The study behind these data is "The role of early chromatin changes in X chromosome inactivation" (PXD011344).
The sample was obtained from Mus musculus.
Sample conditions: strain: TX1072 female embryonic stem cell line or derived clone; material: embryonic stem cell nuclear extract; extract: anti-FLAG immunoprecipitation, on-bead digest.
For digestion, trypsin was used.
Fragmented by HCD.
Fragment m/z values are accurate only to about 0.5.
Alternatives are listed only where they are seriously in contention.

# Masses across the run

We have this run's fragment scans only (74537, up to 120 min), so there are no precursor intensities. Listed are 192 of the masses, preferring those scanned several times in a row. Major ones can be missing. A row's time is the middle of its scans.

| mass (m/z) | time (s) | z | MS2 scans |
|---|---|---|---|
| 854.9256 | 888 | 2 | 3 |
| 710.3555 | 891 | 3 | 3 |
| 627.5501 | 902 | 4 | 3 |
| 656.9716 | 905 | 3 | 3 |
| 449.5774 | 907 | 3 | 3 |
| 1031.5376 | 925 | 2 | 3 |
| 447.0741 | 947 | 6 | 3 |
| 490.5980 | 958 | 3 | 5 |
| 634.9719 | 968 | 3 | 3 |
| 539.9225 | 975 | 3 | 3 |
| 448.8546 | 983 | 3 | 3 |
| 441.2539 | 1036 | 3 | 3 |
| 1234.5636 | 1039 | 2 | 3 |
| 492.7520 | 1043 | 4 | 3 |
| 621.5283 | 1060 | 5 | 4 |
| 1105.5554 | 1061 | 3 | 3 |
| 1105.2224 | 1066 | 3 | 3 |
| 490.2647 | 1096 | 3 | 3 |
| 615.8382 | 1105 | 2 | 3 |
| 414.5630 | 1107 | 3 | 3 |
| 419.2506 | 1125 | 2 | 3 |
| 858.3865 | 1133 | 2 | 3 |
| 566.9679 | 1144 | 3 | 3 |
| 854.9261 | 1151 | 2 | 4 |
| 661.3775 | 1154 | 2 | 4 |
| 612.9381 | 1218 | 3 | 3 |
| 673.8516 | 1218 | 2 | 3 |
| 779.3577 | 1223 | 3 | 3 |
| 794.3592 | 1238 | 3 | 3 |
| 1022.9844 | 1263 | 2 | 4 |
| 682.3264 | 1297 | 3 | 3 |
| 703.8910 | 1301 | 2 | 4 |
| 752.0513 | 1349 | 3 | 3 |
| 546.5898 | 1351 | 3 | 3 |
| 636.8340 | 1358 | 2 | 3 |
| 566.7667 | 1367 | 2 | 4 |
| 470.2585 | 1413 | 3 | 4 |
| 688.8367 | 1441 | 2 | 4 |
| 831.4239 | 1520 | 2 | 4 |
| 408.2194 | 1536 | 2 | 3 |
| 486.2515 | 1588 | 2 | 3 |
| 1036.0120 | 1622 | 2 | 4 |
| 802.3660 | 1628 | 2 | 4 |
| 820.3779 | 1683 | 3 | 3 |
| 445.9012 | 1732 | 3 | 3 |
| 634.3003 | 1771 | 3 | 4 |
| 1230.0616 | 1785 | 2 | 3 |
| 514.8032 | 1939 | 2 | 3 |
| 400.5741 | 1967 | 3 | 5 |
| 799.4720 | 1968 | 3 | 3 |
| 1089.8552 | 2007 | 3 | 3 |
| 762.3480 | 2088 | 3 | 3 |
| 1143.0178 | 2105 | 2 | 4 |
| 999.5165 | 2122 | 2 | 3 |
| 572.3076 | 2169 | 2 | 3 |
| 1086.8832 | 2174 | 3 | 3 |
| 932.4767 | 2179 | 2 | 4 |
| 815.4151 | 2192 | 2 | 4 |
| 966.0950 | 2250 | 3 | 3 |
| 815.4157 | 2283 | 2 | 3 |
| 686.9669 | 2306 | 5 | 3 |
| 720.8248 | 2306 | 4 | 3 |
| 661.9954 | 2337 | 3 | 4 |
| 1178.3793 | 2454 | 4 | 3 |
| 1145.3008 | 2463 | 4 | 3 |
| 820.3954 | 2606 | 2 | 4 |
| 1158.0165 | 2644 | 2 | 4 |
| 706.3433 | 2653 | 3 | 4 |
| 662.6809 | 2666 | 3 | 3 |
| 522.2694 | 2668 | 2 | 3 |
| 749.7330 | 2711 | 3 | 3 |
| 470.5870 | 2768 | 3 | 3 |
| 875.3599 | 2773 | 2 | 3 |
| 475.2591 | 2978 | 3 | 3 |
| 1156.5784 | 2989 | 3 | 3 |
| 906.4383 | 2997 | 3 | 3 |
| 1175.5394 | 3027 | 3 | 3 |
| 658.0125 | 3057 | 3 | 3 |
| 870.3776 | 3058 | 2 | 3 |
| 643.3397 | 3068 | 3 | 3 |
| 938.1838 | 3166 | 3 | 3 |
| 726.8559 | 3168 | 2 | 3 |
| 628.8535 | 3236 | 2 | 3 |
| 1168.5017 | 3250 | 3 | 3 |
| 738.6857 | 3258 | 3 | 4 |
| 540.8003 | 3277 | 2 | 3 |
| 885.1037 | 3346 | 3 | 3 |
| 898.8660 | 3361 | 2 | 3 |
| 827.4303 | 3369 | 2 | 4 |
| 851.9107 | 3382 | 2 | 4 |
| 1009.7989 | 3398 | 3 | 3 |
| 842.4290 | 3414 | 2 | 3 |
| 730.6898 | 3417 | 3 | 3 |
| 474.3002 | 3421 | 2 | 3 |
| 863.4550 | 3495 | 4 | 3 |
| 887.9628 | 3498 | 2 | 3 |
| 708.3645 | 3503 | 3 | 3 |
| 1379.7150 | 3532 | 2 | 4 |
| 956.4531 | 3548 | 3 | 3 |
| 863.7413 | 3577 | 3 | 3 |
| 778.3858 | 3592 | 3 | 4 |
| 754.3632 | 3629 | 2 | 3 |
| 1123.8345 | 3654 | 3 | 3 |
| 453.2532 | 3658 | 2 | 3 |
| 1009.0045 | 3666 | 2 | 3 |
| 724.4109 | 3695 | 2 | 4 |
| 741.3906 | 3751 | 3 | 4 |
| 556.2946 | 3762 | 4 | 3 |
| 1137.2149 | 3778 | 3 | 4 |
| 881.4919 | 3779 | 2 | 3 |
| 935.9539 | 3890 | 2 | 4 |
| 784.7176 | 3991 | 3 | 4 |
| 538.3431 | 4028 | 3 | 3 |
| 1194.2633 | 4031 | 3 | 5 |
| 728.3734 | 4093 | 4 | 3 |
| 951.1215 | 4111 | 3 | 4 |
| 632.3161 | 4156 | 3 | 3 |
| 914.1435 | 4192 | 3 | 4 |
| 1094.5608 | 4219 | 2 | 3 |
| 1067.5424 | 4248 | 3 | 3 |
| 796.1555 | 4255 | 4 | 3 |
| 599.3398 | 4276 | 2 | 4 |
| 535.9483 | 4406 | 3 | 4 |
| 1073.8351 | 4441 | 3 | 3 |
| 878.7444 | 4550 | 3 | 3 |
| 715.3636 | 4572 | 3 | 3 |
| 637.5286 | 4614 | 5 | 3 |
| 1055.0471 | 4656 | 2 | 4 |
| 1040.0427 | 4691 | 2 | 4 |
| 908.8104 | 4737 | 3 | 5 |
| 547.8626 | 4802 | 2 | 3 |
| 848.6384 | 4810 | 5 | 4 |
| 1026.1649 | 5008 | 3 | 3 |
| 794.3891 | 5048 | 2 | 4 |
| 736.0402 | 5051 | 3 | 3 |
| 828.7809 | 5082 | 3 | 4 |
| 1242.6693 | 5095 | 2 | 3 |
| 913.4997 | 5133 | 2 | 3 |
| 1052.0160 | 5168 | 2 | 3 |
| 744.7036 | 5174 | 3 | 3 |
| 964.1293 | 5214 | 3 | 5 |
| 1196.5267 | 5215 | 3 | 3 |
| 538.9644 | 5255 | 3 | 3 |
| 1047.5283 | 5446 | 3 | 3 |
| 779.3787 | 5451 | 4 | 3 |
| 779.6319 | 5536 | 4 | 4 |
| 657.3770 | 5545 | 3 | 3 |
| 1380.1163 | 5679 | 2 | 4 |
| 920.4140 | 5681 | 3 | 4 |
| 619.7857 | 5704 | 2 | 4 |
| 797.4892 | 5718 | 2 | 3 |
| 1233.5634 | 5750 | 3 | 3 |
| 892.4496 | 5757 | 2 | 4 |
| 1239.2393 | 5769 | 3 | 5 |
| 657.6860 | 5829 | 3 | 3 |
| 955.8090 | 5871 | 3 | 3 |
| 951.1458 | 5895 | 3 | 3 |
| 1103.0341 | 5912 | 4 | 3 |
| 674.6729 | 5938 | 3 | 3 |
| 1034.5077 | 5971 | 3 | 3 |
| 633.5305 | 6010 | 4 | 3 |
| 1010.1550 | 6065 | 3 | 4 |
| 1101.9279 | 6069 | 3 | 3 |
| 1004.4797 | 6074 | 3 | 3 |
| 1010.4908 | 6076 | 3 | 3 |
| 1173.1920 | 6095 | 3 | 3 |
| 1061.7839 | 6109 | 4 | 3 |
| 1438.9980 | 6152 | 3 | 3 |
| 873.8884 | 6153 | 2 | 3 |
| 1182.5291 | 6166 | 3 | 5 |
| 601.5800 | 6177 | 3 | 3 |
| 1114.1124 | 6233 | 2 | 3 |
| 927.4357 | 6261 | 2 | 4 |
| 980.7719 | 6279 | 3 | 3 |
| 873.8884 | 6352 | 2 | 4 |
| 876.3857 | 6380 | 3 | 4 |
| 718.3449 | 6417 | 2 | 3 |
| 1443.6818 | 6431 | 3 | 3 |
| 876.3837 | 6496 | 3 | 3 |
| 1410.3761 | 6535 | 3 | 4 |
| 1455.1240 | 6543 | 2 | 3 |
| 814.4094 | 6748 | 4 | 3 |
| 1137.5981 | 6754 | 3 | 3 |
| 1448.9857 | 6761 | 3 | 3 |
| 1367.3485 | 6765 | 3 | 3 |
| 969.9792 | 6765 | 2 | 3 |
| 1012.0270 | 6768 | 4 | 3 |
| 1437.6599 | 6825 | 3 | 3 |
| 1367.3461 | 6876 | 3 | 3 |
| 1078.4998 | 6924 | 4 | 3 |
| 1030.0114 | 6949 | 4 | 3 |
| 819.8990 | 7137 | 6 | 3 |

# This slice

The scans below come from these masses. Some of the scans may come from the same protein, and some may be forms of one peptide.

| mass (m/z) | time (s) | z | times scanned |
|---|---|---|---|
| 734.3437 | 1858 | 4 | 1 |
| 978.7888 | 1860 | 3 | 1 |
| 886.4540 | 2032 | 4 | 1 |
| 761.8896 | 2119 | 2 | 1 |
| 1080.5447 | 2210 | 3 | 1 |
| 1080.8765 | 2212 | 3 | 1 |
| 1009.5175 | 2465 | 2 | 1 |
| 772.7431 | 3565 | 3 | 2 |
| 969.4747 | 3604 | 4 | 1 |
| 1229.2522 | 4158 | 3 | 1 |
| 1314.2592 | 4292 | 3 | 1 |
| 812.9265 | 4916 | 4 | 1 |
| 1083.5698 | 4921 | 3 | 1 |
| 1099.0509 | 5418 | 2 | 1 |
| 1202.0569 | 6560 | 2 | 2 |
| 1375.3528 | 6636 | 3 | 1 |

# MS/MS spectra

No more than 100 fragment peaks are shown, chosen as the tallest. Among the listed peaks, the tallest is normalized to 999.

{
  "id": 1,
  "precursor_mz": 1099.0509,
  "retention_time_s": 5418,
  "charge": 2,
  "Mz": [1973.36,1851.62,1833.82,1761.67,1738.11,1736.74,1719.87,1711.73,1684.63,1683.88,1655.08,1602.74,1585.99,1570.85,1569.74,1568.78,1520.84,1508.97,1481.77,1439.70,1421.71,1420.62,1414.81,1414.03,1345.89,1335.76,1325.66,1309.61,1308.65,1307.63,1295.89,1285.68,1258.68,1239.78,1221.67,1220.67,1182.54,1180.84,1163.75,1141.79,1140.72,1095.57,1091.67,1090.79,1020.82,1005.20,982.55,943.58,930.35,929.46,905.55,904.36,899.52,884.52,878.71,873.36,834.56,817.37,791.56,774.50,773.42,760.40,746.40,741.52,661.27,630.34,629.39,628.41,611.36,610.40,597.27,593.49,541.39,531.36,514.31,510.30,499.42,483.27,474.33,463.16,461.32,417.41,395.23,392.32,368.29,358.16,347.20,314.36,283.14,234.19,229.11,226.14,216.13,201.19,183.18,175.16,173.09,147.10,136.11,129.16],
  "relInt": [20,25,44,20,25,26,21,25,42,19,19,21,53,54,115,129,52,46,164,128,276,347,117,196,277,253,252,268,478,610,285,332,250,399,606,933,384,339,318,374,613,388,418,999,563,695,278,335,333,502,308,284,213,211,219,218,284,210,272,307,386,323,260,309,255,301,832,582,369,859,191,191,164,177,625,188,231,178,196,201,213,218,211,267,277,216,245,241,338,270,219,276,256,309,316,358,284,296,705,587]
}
Peak identities: y1 +K 147.10 | y2 +S 234.19 | y3 +L 347.20 | y4 +N 461.32 | y6 +PA 629.39 | y11 1163.75 | y15 1683.88 | b4 514.31 | b5 +F 661.27 | b7 +LM 905.55 | b10 +ESV 1220.67 | b12 +NF 1481.77 | b12²⁺ 741.52 | b13 +S 1568.78 | b15 +PA 1736.74 | b17²⁺ +NL 982.55 | y2-H2O 216.13 | b15-NH3 1719.87 | b16-NH3 1833.82 | a1 129.16 | a6 746.40 | y6 M+1 630.34 | b10 M+1 1221.67 | b13 M+1 1569.74
Candidate peptides: {"RLEDFLMESVNFSPANLSK": "very strong, 99%"}

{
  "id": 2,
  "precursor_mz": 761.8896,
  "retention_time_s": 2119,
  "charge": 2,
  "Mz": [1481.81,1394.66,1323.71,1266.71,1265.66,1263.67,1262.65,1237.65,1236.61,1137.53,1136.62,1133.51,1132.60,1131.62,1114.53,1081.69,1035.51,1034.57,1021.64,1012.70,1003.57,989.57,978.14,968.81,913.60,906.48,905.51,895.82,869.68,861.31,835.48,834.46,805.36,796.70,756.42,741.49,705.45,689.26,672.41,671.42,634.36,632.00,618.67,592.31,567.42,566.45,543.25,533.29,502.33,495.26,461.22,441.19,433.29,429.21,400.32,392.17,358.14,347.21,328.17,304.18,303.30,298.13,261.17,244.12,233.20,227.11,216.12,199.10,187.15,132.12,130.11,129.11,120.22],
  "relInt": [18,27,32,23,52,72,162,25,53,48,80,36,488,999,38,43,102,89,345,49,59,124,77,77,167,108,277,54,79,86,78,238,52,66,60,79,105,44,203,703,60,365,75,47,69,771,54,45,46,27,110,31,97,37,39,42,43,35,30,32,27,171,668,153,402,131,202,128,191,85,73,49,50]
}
Peak identities: y2 +RK 303.30 | y3 +P 400.32 | y6 +PSS 671.42 | y7 +Y 834.46 | y8 +A 905.51 | y9 +E 1034.57 | y10 +P 1131.62 | y10²⁺ 566.45 | y11 +M 1262.65 | y11²⁺ 632.00 | b2 +FL 261.17 | b3 +M 392.17 | b6 +PEA 689.26 | y1-H2O 129.11 | y1-NH3 130.11 | y10-NH3 1114.53 | b2-NH3 244.12 | a2 233.20 | a4 461.22 | y6 M+1 672.41 | y7 M+1 835.48 | y8 M+1 906.48 | y10 M+1 1132.60 | y11 M+1 1263.67
Candidate peptides: {"FLMPEAYPSSPRK": "very strong, 99%"}

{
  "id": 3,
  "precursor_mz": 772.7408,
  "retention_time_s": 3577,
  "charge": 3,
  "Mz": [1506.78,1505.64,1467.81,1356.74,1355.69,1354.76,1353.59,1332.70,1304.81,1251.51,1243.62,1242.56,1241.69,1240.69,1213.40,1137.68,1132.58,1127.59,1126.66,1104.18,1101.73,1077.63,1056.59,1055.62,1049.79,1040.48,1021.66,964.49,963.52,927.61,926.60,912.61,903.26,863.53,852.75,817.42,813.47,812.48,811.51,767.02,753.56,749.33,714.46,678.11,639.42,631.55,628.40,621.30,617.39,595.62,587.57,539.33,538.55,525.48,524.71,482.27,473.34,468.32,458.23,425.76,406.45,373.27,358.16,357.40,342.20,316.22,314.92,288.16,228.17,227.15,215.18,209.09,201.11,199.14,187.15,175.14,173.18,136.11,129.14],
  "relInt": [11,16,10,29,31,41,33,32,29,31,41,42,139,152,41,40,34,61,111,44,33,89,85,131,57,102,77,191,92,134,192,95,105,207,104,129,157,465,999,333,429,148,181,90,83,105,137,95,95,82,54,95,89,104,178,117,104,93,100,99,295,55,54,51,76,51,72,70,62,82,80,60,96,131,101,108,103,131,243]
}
Peak identities: y1 +R 175.14 | y3 +VV 373.27 | y3²⁺ 187.15 | y5 +MI 617.39 | y6 +P 714.46 | y7 +P 811.51 | y7²⁺ 406.45 | y8 +D 926.60 | y9 +E 1055.62 | y10 +A 1126.66 | y11 +N 1240.69 | b4 458.23 | b5 +Y 621.30 | b7²⁺ +KT 425.76 | b8 +L 963.52 | b8²⁺ 482.27 | b11²⁺ +INA 631.55 | b13 +ED 1505.64 | b13²⁺ 753.56 | y4-H2O 468.32 | b6 or y19³⁺ 749.33 | p-H2O³⁺ 767.02 | Imm-Y 136.11 | y7 M+1 812.48 | y8 M+1 927.61 | y9 M+1 1056.59 | y10 M+1 1127.59 | y11 M+1 1241.69 | b13 M+1 1506.78
Candidate peptides: {"ARDDYKTLINAEDPPMIVVR": "very strong, 99%"}

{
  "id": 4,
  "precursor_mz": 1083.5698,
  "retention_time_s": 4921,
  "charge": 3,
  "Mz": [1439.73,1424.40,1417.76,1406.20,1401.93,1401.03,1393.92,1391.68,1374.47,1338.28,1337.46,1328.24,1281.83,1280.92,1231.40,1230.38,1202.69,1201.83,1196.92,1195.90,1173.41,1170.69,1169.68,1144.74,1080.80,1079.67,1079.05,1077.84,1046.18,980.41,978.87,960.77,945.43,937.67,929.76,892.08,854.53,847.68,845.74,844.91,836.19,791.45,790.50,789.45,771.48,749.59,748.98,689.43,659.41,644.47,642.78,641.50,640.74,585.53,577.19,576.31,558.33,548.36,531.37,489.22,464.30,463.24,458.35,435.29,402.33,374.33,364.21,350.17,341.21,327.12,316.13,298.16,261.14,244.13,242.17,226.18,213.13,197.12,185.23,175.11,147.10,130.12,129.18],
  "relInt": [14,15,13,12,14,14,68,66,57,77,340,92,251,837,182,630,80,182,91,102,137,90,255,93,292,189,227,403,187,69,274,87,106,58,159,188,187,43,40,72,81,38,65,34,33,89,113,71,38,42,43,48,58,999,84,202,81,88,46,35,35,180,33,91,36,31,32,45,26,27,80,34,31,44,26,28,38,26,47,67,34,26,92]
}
Peak identities: y1 +R 175.11 | y3 +NL 402.33 | y4 +E 531.37 | y10 1169.68 | y10²⁺ 585.53 | y13²⁺ +VID 748.98 | y20²⁺ 1080.80 | y21²⁺ +K 1144.74 | y22²⁺ +G 1173.41 | y23²⁺ +G 1201.83 | y24²⁺ +G 1230.38 | y25²⁺ +T 1280.92 | y26²⁺ +I 1337.46 | y26³⁺ 892.08 | y27²⁺ +L 1393.92 | y27³⁺ 929.76 | y28³⁺ +F 978.87 | y30³⁺ +SD 1046.18 | b3 +LSD 316.13 | b4 +F 463.24 | b5 +L 576.31 | b6 +I 689.43 | b7 +T 790.50 | y26-H2O²⁺ 1328.24 | b3-H2O 298.16 | b5-H2O 558.33 | a4 435.29 | a5 548.36 | p-H2O³⁺ 1077.84 | b4 M+1 464.30 | b5 M+1 577.19 | b7 M+1 791.45 | y10 M+1 1170.69
Candidate peptides: {"LSDFLITGGGKGSGFSLDVIDGPISQRENLR": "very strong, 99%"}

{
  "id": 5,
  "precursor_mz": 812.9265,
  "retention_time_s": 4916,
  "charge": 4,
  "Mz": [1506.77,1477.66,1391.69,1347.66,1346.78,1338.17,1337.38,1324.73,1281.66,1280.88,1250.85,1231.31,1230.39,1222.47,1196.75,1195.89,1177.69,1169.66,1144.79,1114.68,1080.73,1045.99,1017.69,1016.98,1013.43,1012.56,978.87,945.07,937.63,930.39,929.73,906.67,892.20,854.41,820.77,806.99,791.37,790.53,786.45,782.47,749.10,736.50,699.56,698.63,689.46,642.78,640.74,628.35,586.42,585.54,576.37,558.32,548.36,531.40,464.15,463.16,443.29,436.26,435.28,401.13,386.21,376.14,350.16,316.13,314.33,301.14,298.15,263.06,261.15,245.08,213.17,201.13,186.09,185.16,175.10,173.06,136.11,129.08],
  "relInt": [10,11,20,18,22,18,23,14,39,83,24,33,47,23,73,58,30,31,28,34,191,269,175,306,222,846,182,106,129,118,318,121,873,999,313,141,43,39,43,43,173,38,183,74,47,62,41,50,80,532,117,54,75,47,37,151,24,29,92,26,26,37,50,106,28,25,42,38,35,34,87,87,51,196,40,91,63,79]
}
Same neutral mass as scan 4, in a different charge state and at about the same time. The peaks in common include scan 4's y21²⁺, y24²⁺, y25²⁺, y26²⁺, y26³⁺, y27³⁺, y28³⁺ and y30³⁺.
Peak identities: y1 +R 175.10 | y4 +ENL 531.40 | y10 1169.66 | y10²⁺ 585.54 | y11²⁺ +D 642.78 | y12²⁺ +I 699.56 | y13²⁺ +V 749.10 | y16²⁺ +SLD 906.67 | y20²⁺ 1080.73 | y21²⁺ +K 1144.79 | y24²⁺ +GGG 1230.39 | y24³⁺ 820.77 | y25²⁺ +T 1280.88 | y25³⁺ 854.41 | y26²⁺ +I 1337.38 | y26³⁺ 892.20 | y27³⁺ +L 929.73 | y28³⁺ +F 978.87 | y29³⁺ +D 1016.98 | y30³⁺ +S 1045.99 | b2 +LS 201.13 | b3 +D 316.13 | b4 +F 463.16 | b5 +L 576.37 | b6 +I 689.46 | b7 +T 790.53 | b3-H2O 298.15 | b5-H2O 558.32 | b16-H2O 1506.77 | a2 173.06 | a4 435.28 | b4 M+1 464.15
Candidate peptides: {"LSDFLITGGGKGSGFSLDVIDGPISQRENLR": "very strong, 99%"}

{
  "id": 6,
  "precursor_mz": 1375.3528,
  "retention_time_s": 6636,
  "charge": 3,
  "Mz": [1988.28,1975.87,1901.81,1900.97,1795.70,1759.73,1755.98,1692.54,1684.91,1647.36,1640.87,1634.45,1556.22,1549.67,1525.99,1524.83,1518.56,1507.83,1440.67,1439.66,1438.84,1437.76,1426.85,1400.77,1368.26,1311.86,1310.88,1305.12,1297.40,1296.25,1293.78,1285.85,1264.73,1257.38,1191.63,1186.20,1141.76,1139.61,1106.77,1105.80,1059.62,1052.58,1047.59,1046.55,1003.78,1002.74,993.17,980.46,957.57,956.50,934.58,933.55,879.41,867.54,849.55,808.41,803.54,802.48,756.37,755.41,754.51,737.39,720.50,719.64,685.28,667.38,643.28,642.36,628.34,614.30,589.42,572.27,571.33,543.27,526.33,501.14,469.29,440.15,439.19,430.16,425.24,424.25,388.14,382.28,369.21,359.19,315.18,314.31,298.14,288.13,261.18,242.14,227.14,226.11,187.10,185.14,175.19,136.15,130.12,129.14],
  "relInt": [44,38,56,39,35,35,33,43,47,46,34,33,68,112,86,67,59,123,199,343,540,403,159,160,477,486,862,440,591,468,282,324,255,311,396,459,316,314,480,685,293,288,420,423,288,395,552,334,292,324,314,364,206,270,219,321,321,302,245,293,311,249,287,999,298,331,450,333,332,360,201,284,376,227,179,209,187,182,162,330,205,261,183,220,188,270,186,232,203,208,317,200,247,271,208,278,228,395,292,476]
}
Peak identities: y2 +NK 261.18 | y3 +Y 424.25 | y4 +F 571.33 | y5 +A 642.36 | y8 +SNI 956.50 | y13 1437.76 | y13²⁺ 719.64 | y14 +S 1524.83 | y18²⁺ 993.17 | y20²⁺ +PQ 1105.80 | y24²⁺ 1296.25 | y27²⁺ +PTS 1438.84 | b2 +TW 288.13 | b3 +A 359.19 | b10 1046.55 | y1-H2O 129.14 | y6-H2O 737.39 | y9-NH3 1052.58 | y14-NH3 1507.83 | b4-H2O 440.15 | b6-H2O 614.30 | b14-H2O 1426.85 | Imm-Y 136.15
Candidate peptides: {"TWAVSSVDTVLSPTSPGNLPQPESFSPPSSISNIAFYNK as its M+2 isotope": "strong, 85%"}

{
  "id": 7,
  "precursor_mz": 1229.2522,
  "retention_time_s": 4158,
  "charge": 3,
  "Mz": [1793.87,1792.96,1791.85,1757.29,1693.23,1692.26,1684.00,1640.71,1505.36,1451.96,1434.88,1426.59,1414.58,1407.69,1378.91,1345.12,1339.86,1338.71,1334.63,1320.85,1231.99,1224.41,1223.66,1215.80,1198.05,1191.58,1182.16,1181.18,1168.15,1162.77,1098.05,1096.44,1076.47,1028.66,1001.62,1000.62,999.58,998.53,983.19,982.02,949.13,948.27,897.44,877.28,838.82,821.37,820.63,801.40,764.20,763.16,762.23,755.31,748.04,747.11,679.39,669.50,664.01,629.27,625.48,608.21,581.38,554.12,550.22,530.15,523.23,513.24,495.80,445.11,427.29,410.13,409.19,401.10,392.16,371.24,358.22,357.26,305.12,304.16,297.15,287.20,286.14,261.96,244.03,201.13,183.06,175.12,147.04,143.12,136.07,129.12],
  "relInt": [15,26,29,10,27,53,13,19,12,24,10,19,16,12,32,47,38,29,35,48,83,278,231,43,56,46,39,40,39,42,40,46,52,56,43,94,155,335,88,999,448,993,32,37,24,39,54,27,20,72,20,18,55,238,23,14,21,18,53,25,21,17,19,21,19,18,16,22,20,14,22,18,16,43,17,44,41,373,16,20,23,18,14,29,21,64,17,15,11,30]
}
Peak identities: y1 +R 175.12 | y2 +E 304.16 | y5 +EMD 679.39 | y10²⁺ 625.48 | y12²⁺ +NE 747.11 | y20²⁺ 1181.18 | y31³⁺ 1162.77 | b2 +[+42.0106]-SA 201.13 | b5 +AEE 530.15 | b8 +VDG 801.40 | y2-H2O 286.14 | y9-NH3 1076.47 | b2-H2O 183.06 | p-H2O³⁺ 1223.66
Candidate peptides: {"[+42.0106]-SAAEEVDGLGVVRPHYGSVLDNERLTAEEMDER": "strong, 90%"}

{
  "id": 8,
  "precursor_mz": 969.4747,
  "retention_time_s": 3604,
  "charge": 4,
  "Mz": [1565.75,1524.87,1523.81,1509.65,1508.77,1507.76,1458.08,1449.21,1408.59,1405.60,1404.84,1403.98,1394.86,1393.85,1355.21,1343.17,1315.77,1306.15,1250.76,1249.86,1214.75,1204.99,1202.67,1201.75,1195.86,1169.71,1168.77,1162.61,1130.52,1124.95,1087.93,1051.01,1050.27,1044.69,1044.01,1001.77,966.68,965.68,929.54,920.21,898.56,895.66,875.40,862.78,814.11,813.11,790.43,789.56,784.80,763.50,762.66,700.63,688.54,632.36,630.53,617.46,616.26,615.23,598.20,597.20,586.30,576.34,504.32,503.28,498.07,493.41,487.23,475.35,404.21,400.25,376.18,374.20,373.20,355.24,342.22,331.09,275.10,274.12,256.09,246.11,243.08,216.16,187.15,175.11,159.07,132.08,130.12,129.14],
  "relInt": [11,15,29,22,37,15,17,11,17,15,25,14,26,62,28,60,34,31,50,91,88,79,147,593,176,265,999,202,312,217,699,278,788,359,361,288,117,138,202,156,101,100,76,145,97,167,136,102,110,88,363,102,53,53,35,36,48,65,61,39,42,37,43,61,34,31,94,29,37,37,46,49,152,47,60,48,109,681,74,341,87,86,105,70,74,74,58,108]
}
Peak identities: y1 +R 175.11 | y3 +KT 404.21 | y4 +V 503.28 | y5 +E 632.36 | y7 +HE 898.56 | y8²⁺ +S 493.41 | y13 1523.81 | y13²⁺ 762.66 | y14²⁺ +T 813.11 | y15²⁺ +V 862.78 | y16²⁺ +D 920.21 | y17²⁺ +Y 1001.77 | y18²⁺ +P 1050.27 | y18³⁺ 700.63 | y22²⁺ 1249.86 | y24³⁺ +GE 895.66 | y28³⁺ 1044.01 | y29³⁺ +M 1087.93 | y30³⁺ +Q 1130.52 | y32³⁺ +VN 1201.75 | b2 +SW 274.12 | b3 +V 373.20 | b3²⁺ 187.15 | b4 +N 487.23 | b5 +Q 615.23 | b7 +ME 875.40 | b2-H2O 256.09 | b3-H2O 355.24 | b5-H2O 597.20 | b5-NH3 598.20 | a2 246.11 | Imm-W 159.07 | b3 M+1 374.20 | y13 M+1 1524.87
Candidate peptides: {"SWVNQMESQTGEASKLPYDVTPEQALSHEEVKTR": "strong, 90%"}

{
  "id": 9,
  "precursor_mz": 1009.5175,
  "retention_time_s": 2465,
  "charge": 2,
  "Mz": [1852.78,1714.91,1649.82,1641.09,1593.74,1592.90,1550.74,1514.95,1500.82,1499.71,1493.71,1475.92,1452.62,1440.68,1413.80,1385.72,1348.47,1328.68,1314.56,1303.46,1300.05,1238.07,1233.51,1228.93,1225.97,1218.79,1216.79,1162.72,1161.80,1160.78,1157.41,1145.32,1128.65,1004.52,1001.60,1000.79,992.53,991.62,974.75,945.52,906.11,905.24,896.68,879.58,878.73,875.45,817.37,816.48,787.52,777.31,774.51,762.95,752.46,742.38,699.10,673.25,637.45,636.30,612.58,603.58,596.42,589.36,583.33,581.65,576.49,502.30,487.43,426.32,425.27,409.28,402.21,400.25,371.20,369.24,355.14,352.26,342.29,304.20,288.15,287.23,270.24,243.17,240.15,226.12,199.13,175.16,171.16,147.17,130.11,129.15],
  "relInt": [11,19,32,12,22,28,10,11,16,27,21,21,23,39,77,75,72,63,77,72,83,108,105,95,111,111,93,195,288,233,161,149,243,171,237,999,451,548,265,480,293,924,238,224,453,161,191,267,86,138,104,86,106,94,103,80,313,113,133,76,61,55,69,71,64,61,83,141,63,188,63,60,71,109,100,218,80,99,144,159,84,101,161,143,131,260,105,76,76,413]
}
Peak identities: y1 +R 175.16 | y3 +PP 369.24 | y4 +G 426.32 | y6 +AV 596.42 | y12 1128.65 | y14 +SL 1328.68 | y15 +G 1385.72 | y16 +N 1499.71 | y18 +SQ 1714.91 | b2 +FR 304.20 | b7 777.31 | b15 1493.71 | b16 +V 1592.90 | b17 +G 1649.82 | y3-NH3 352.26 | y4-NH3 409.28 | y13-H2O²⁺ 612.58 | b2-NH3 287.23 | b4-NH3 502.30 | b6-NH3 673.25 | p-H2O²⁺ 1000.79 | y16 M+1 1500.82 | b16 M+1 1593.74
Candidate peptides: {"FRSQNGSLGSSVMAAVGPPR": "very strong, 99%"}

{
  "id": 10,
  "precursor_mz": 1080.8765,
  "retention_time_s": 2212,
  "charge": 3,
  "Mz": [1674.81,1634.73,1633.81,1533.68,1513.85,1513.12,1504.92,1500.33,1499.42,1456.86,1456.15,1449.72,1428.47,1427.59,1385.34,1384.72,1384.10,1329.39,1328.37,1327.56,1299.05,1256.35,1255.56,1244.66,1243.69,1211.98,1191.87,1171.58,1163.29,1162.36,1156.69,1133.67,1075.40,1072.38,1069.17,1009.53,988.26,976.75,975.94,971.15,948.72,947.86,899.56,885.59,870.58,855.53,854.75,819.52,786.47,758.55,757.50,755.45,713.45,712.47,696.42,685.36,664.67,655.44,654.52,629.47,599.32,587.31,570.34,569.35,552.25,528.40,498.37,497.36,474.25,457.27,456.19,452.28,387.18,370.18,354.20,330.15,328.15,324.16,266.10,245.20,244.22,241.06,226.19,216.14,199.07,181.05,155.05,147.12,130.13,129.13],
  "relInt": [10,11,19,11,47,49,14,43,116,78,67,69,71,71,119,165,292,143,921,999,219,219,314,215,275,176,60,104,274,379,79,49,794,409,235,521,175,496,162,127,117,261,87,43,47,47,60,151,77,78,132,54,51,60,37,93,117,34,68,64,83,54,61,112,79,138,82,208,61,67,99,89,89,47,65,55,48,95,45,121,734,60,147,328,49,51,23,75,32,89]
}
Peak identities: -
Candidate peptides: unknown

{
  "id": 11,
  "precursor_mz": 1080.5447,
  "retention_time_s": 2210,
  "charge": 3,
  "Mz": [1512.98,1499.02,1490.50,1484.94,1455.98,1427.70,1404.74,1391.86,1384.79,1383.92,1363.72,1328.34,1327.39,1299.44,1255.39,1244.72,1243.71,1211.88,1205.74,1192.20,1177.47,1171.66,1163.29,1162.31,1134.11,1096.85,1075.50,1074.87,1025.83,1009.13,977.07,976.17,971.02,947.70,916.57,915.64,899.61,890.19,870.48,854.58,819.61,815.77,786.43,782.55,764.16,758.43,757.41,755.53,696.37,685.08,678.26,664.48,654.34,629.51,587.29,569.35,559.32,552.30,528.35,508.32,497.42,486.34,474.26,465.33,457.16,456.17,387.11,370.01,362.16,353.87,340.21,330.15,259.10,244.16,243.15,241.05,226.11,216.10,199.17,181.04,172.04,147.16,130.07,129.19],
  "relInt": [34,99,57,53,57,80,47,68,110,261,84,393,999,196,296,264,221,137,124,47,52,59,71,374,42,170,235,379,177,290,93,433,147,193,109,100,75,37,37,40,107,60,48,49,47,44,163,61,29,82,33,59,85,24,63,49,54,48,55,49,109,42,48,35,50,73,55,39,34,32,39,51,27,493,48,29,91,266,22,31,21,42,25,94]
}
Peak identities: y1 +K 147.16 | y2 +P 244.16 | y5 +PGV 497.42 | y8 +TST 786.43 | y13²⁺ 664.48 | y19²⁺ 976.17 | y20²⁺ +V 1025.83 | y22²⁺ +AA 1096.85 | y23²⁺ +M 1162.31 | y24²⁺ +V 1211.88 | y25²⁺ +S 1255.39 | y27²⁺ +GS 1327.39 | y28²⁺ +L 1383.92 | y29²⁺ +S 1427.70 | y30²⁺ +G 1455.98 | y30³⁺ 971.02 | y31²⁺ +N 1512.98 | y31³⁺ 1009.13 | b2 +SQ 216.10 | b3 +N 330.15 | b4 +G 387.11 | b5 +S 474.26 | b6 +L 587.29 | b31²⁺ 1499.02 | y1-H2O 129.19 | y2-H2O 226.11 | b5-H2O 456.17 | b6-H2O 569.35 | a6 559.32 | y18²⁺ or b29³⁺ 947.70 | p-H2O³⁺ 1074.87
Candidate peptides: {"SQNGSLGSSVMAAVGPPRSEGPHHITSTPGVPK": "very strong, 99%"}

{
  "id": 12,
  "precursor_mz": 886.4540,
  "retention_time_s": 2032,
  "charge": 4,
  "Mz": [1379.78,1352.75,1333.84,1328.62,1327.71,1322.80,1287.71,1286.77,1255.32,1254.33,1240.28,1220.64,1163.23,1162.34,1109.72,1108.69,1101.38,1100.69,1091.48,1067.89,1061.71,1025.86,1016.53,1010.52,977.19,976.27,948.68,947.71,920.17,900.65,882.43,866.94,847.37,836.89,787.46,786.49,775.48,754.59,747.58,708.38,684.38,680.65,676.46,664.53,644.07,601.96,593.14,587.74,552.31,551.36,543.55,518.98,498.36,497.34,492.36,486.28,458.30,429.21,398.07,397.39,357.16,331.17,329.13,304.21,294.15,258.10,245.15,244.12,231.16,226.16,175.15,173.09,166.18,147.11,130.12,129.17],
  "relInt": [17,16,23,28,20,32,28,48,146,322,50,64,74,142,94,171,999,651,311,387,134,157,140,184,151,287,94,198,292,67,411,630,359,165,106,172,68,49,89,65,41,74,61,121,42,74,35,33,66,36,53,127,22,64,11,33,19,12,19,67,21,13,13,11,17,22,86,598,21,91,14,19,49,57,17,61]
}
Relative to scan 11, the neutral mass is about 303.17 Da heavier. Shared peaks include that scan's y1, y2, y5, y8, y13²⁺, y19²⁺, y20²⁺ and y23²⁺.
Peak identities: y1 +K 147.11 | y2 +P 244.12 | y5 +PGV 497.34 | y8 +TST 786.49 | y10²⁺ +HI 518.98 | y13 +GPH 1327.71 | y13²⁺ 664.53 | y19²⁺ 976.27 | y20²⁺ +V 1025.86 | y23²⁺ +MAA 1162.34 | b2 +FR 304.21 | b12 1220.64 | b13²⁺ +M 676.46 | b15²⁺ +AA 747.58 | b22²⁺ 1108.69 | b25²⁺ +GPH 1254.33 | b26²⁺ +H 1322.80 | b27³⁺ +I 920.17 | b32³⁺ 1067.89 | b33³⁺ +V 1100.69 | y1-H2O 129.17 | y2-H2O 226.16 | y5 M+1 498.36 | y8 M+1 787.46
Candidate peptides: {"FRSQNGSLGSSVMAAVGPPRSEGPHHITSTPGVPK": "very strong, 99%"}

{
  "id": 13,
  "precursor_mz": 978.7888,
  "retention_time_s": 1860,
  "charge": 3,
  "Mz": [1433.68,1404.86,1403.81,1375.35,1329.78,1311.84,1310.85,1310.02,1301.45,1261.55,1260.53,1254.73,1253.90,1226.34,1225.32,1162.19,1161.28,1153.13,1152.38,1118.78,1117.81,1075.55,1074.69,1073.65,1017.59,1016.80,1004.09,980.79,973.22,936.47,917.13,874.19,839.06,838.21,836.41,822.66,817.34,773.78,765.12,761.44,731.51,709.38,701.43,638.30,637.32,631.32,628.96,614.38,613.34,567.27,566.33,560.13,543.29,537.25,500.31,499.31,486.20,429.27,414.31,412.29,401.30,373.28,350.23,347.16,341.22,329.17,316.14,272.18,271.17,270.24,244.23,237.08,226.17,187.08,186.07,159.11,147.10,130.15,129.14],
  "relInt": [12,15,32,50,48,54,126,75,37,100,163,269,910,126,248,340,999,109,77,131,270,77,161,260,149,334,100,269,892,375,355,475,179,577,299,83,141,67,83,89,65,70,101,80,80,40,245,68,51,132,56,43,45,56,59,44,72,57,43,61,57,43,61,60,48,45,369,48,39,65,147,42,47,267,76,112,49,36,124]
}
Peak identities: y1 +K 147.10 | y2 +P 244.23 | y3 +C 347.16 | y6 +PWT 731.51 | y9 +SVR 1073.65 | y9²⁺ 537.25 | y14²⁺ 838.21 | y17²⁺ +LED 1016.80 | y19²⁺ +SD 1117.81 | y20²⁺ +S 1161.28 | y21²⁺ +K 1225.32 | y21³⁺ 817.34 | y22²⁺ +G 1253.90 | y22³⁺ 836.41 | y24³⁺ +EL 917.13 | b2 +GE 187.08 | b3 +E 316.14 | b4 +L 429.27 | b5 +G 486.20 | b6 +K 614.38 | b7 +S 701.43 | b12 1260.53 | b16²⁺ 874.19 | y1-H2O 129.14 | y2-H2O 226.17 | y3-H2O 329.17 | p-H2O³⁺ 973.22 | Imm-W 159.11 | y9 M+1 1074.69 | b12 M+1 1261.55
Candidate peptides: {"GEELGKSSDLEDNRSEDSVRPWTCPK": "very strong, 99%"}

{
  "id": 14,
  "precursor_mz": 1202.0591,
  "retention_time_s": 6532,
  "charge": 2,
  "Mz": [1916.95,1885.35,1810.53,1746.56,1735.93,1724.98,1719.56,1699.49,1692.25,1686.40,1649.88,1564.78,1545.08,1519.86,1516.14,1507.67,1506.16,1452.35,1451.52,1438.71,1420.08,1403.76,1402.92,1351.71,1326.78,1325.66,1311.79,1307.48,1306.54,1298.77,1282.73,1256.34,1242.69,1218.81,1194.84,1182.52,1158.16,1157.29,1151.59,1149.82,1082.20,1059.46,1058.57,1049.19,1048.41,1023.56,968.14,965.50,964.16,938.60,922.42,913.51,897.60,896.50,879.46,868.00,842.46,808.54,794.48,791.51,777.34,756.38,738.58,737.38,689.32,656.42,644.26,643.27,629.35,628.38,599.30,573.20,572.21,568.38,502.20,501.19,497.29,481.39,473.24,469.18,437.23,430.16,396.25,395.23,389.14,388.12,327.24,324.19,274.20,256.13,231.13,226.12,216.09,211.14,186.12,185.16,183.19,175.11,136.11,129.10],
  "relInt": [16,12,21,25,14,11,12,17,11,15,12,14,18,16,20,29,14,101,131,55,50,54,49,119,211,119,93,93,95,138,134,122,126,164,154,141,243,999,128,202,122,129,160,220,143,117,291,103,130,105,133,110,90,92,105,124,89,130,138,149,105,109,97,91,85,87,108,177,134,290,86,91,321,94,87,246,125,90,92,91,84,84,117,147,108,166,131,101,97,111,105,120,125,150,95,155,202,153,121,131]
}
Peak identities: -
Candidate peptides: no confident match

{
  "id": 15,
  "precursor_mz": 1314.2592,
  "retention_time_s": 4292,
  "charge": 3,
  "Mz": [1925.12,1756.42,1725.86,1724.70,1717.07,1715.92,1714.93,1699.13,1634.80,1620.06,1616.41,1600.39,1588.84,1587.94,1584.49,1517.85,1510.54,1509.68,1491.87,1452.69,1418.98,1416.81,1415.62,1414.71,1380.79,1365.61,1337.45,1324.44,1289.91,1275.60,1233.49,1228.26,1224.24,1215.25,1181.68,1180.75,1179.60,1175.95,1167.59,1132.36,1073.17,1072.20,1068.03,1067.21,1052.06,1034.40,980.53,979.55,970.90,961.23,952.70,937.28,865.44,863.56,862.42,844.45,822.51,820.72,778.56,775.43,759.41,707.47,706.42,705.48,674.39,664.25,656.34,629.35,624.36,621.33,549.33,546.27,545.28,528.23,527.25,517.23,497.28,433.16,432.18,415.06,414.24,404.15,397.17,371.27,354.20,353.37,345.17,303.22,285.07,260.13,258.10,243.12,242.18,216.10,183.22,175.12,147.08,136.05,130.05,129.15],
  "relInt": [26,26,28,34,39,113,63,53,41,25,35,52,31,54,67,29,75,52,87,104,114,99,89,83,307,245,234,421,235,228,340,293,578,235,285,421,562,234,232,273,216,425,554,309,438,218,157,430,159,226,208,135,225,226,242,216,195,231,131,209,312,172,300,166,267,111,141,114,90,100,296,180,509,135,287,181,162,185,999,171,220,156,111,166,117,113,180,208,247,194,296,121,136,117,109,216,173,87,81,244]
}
Peak identities: y2 +LK 260.13 | y5 +SAM 549.33 | y6 +D 664.25 | y8 +SN 865.44 | y9 +N 979.55 | y11 +SL 1179.60 | y13 +SV 1365.61 | y14 +S 1452.69 | y15 +G 1509.68 | y17 +SQ 1724.70 | y19²⁺ +PV 961.23 | y24²⁺ 1224.24 | y26²⁺ +SL 1324.44 | y33²⁺ 1699.13 | b2 +SS 175.12 | b3 +Q 303.22 | b4 +E 432.18 | b5 +I 545.28 | b6 +E 674.39 | b7 +T 775.43 | b8 +S 862.42 | y1-H2O 129.15 | y2-H2O 242.18 | y24-H2O²⁺ 1215.25 | b3-H2O 285.07 | b4-H2O 414.24 | b5-H2O 527.25 | b6-H2O 656.34 | b8-H2O 844.45 | b10-H2O 1034.40 | b23-H3PO4²⁺ 1167.59 | y1 or a2 147.08 | b4 M+1 433.16 | b5 M+1 546.27 | y9 M+1 980.53 | y17 M+1 1725.86
Candidate peptides: {"SSQEIETSSCLESLSSKGS[+79.9663]PVSQGSSVSLNSNDSAMLK": "weak, 60%", "SSQEIETSSCLESLSSKGSPVS[+79.9663]QGSSVSLNSNDSAMLK": "very weak, 15%", "SSQEIETSSCLESLSS[+79.9663]KGSPVSQGSSVSLNSNDSAMLK": "very weak, 5%"}
The doubt is over which residue is modified.

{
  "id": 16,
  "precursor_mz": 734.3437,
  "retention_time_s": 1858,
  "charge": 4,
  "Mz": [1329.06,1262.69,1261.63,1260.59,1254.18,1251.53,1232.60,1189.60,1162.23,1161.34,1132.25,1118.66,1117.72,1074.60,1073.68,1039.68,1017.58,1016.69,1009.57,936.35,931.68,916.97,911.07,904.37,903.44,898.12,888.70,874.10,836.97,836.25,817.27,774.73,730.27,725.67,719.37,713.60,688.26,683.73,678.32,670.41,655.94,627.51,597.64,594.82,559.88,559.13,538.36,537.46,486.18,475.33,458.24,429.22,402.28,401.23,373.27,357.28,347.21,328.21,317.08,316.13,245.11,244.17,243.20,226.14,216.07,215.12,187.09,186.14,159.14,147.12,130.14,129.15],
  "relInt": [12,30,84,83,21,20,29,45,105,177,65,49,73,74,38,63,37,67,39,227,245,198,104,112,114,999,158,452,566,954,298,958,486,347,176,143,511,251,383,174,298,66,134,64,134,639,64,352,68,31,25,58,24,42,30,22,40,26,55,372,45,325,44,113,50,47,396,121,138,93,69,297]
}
The same neutral mass as scan 13, at another charge and at about the same time. Recurring here: that scan's y3, y9, y9²⁺, y19²⁺, y20²⁺, y21³⁺, y22³⁺ and y24³⁺.
Peak identities: y1 +K 147.12 | y2 +P 244.17 | y3 +C 347.21 | y9 1073.68 | y9²⁺ 537.46 | y10²⁺ +D 594.82 | y14³⁺ 559.13 | y15³⁺ +D 597.64 | y17³⁺ +LE 678.32 | y19²⁺ +SD 1117.72 | y20²⁺ +S 1161.34 | y20³⁺ 774.73 | y21³⁺ +K 817.27 | y22³⁺ +G 836.25 | y24³⁺ +EL 916.97 | b2 +GE 187.09 | b3 +E 316.13 | b4 +L 429.22 | b5 +G 486.18 | b9 903.44 | b12 +LED 1260.59 | b13²⁺ +N 688.26 | b17²⁺ 931.68 | b19³⁺ +SV 683.73 | b24³⁺ 898.12 | y1-H2O 129.15 | y2-H2O 226.14 | a4 401.23 | a5 458.24 | a12 1232.60 | b16²⁺ or y23³⁺ 874.10 | Imm-W 159.14
Candidate peptides: {"GEELGKSSDLEDNRSEDSVRPWTCPK": "very strong, 99%"}

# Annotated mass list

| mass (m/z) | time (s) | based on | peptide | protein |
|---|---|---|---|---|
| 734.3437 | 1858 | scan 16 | GEELGKSSDLEDNRSEDSVRPWTCPK | Sipa1l1 |
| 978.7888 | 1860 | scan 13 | GEELGKSSDLEDNRSEDSVRPWTCPK | Sipa1l1 |
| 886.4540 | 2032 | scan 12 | FRSQNGSLGSSVMAAVGPPRSEGPHHITSTPGVPK | Sipa1l1 |
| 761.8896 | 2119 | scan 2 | FLMPEAYPSSPRK | Sipa1l1 |
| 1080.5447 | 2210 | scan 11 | SQNGSLGSSVMAAVGPPRSEGPHHITSTPGVPK | Sipa1l1 |
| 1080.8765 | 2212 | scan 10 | not assigned | - |
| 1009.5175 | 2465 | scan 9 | FRSQNGSLGSSVMAAVGPPR | Sipa1l1 |
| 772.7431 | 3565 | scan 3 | ARDDYKTLINAEDPPMIVVR | Iqgap1 |
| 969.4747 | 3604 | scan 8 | SWVNQMESQTGEASKLPYDVTPEQALSHEEVKTR | Iqgap1 |
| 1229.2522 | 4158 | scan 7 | [+42.0106]-SAAEEVDGLGVVRPHYGSVLDNERLTAEEMDER | Iqgap1 |
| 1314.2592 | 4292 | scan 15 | SSQEIETSSCLESLSSKGS[+79.9663]PVSQGSSVSLNSNDSAMLK (uncertain) | Sipa1l1, if the peptide is right |
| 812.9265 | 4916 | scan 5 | LSDFLITGGGKGSGFSLDVIDGPISQRENLR | Sipa1l1 |
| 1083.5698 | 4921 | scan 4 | LSDFLITGGGKGSGFSLDVIDGPISQRENLR | Sipa1l1 |
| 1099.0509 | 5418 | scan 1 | RLEDFLMESVNFSPANLSK | Haus1 |
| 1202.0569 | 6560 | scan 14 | not assigned | - |
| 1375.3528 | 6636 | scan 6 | TWAVSSVDTVLSPTSPGNLPQPESFSPPSSISNIAFYNK as its M+2 isotope | Tanc2 |

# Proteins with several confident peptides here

- Scans 2, 4, 5, 9, 11, 12, 13 and 16: 6 peptides of Signal-induced proliferation-associated 1-like protein 1 (Sipa1l1, Q8C0T5). These scans cover residues 39-73, 153-165, 243-273 and 304-329 of its 1782 residues. Scan 15 may belong here too.
- Scans 3, 7 and 8: 3 peptides of Ras GTPase-activating-like protein IQGAP1 (Iqgap1, Q9JKF1). These scans cover residues 2-34, 851-870 and 1097-1130 of its 1657 residues.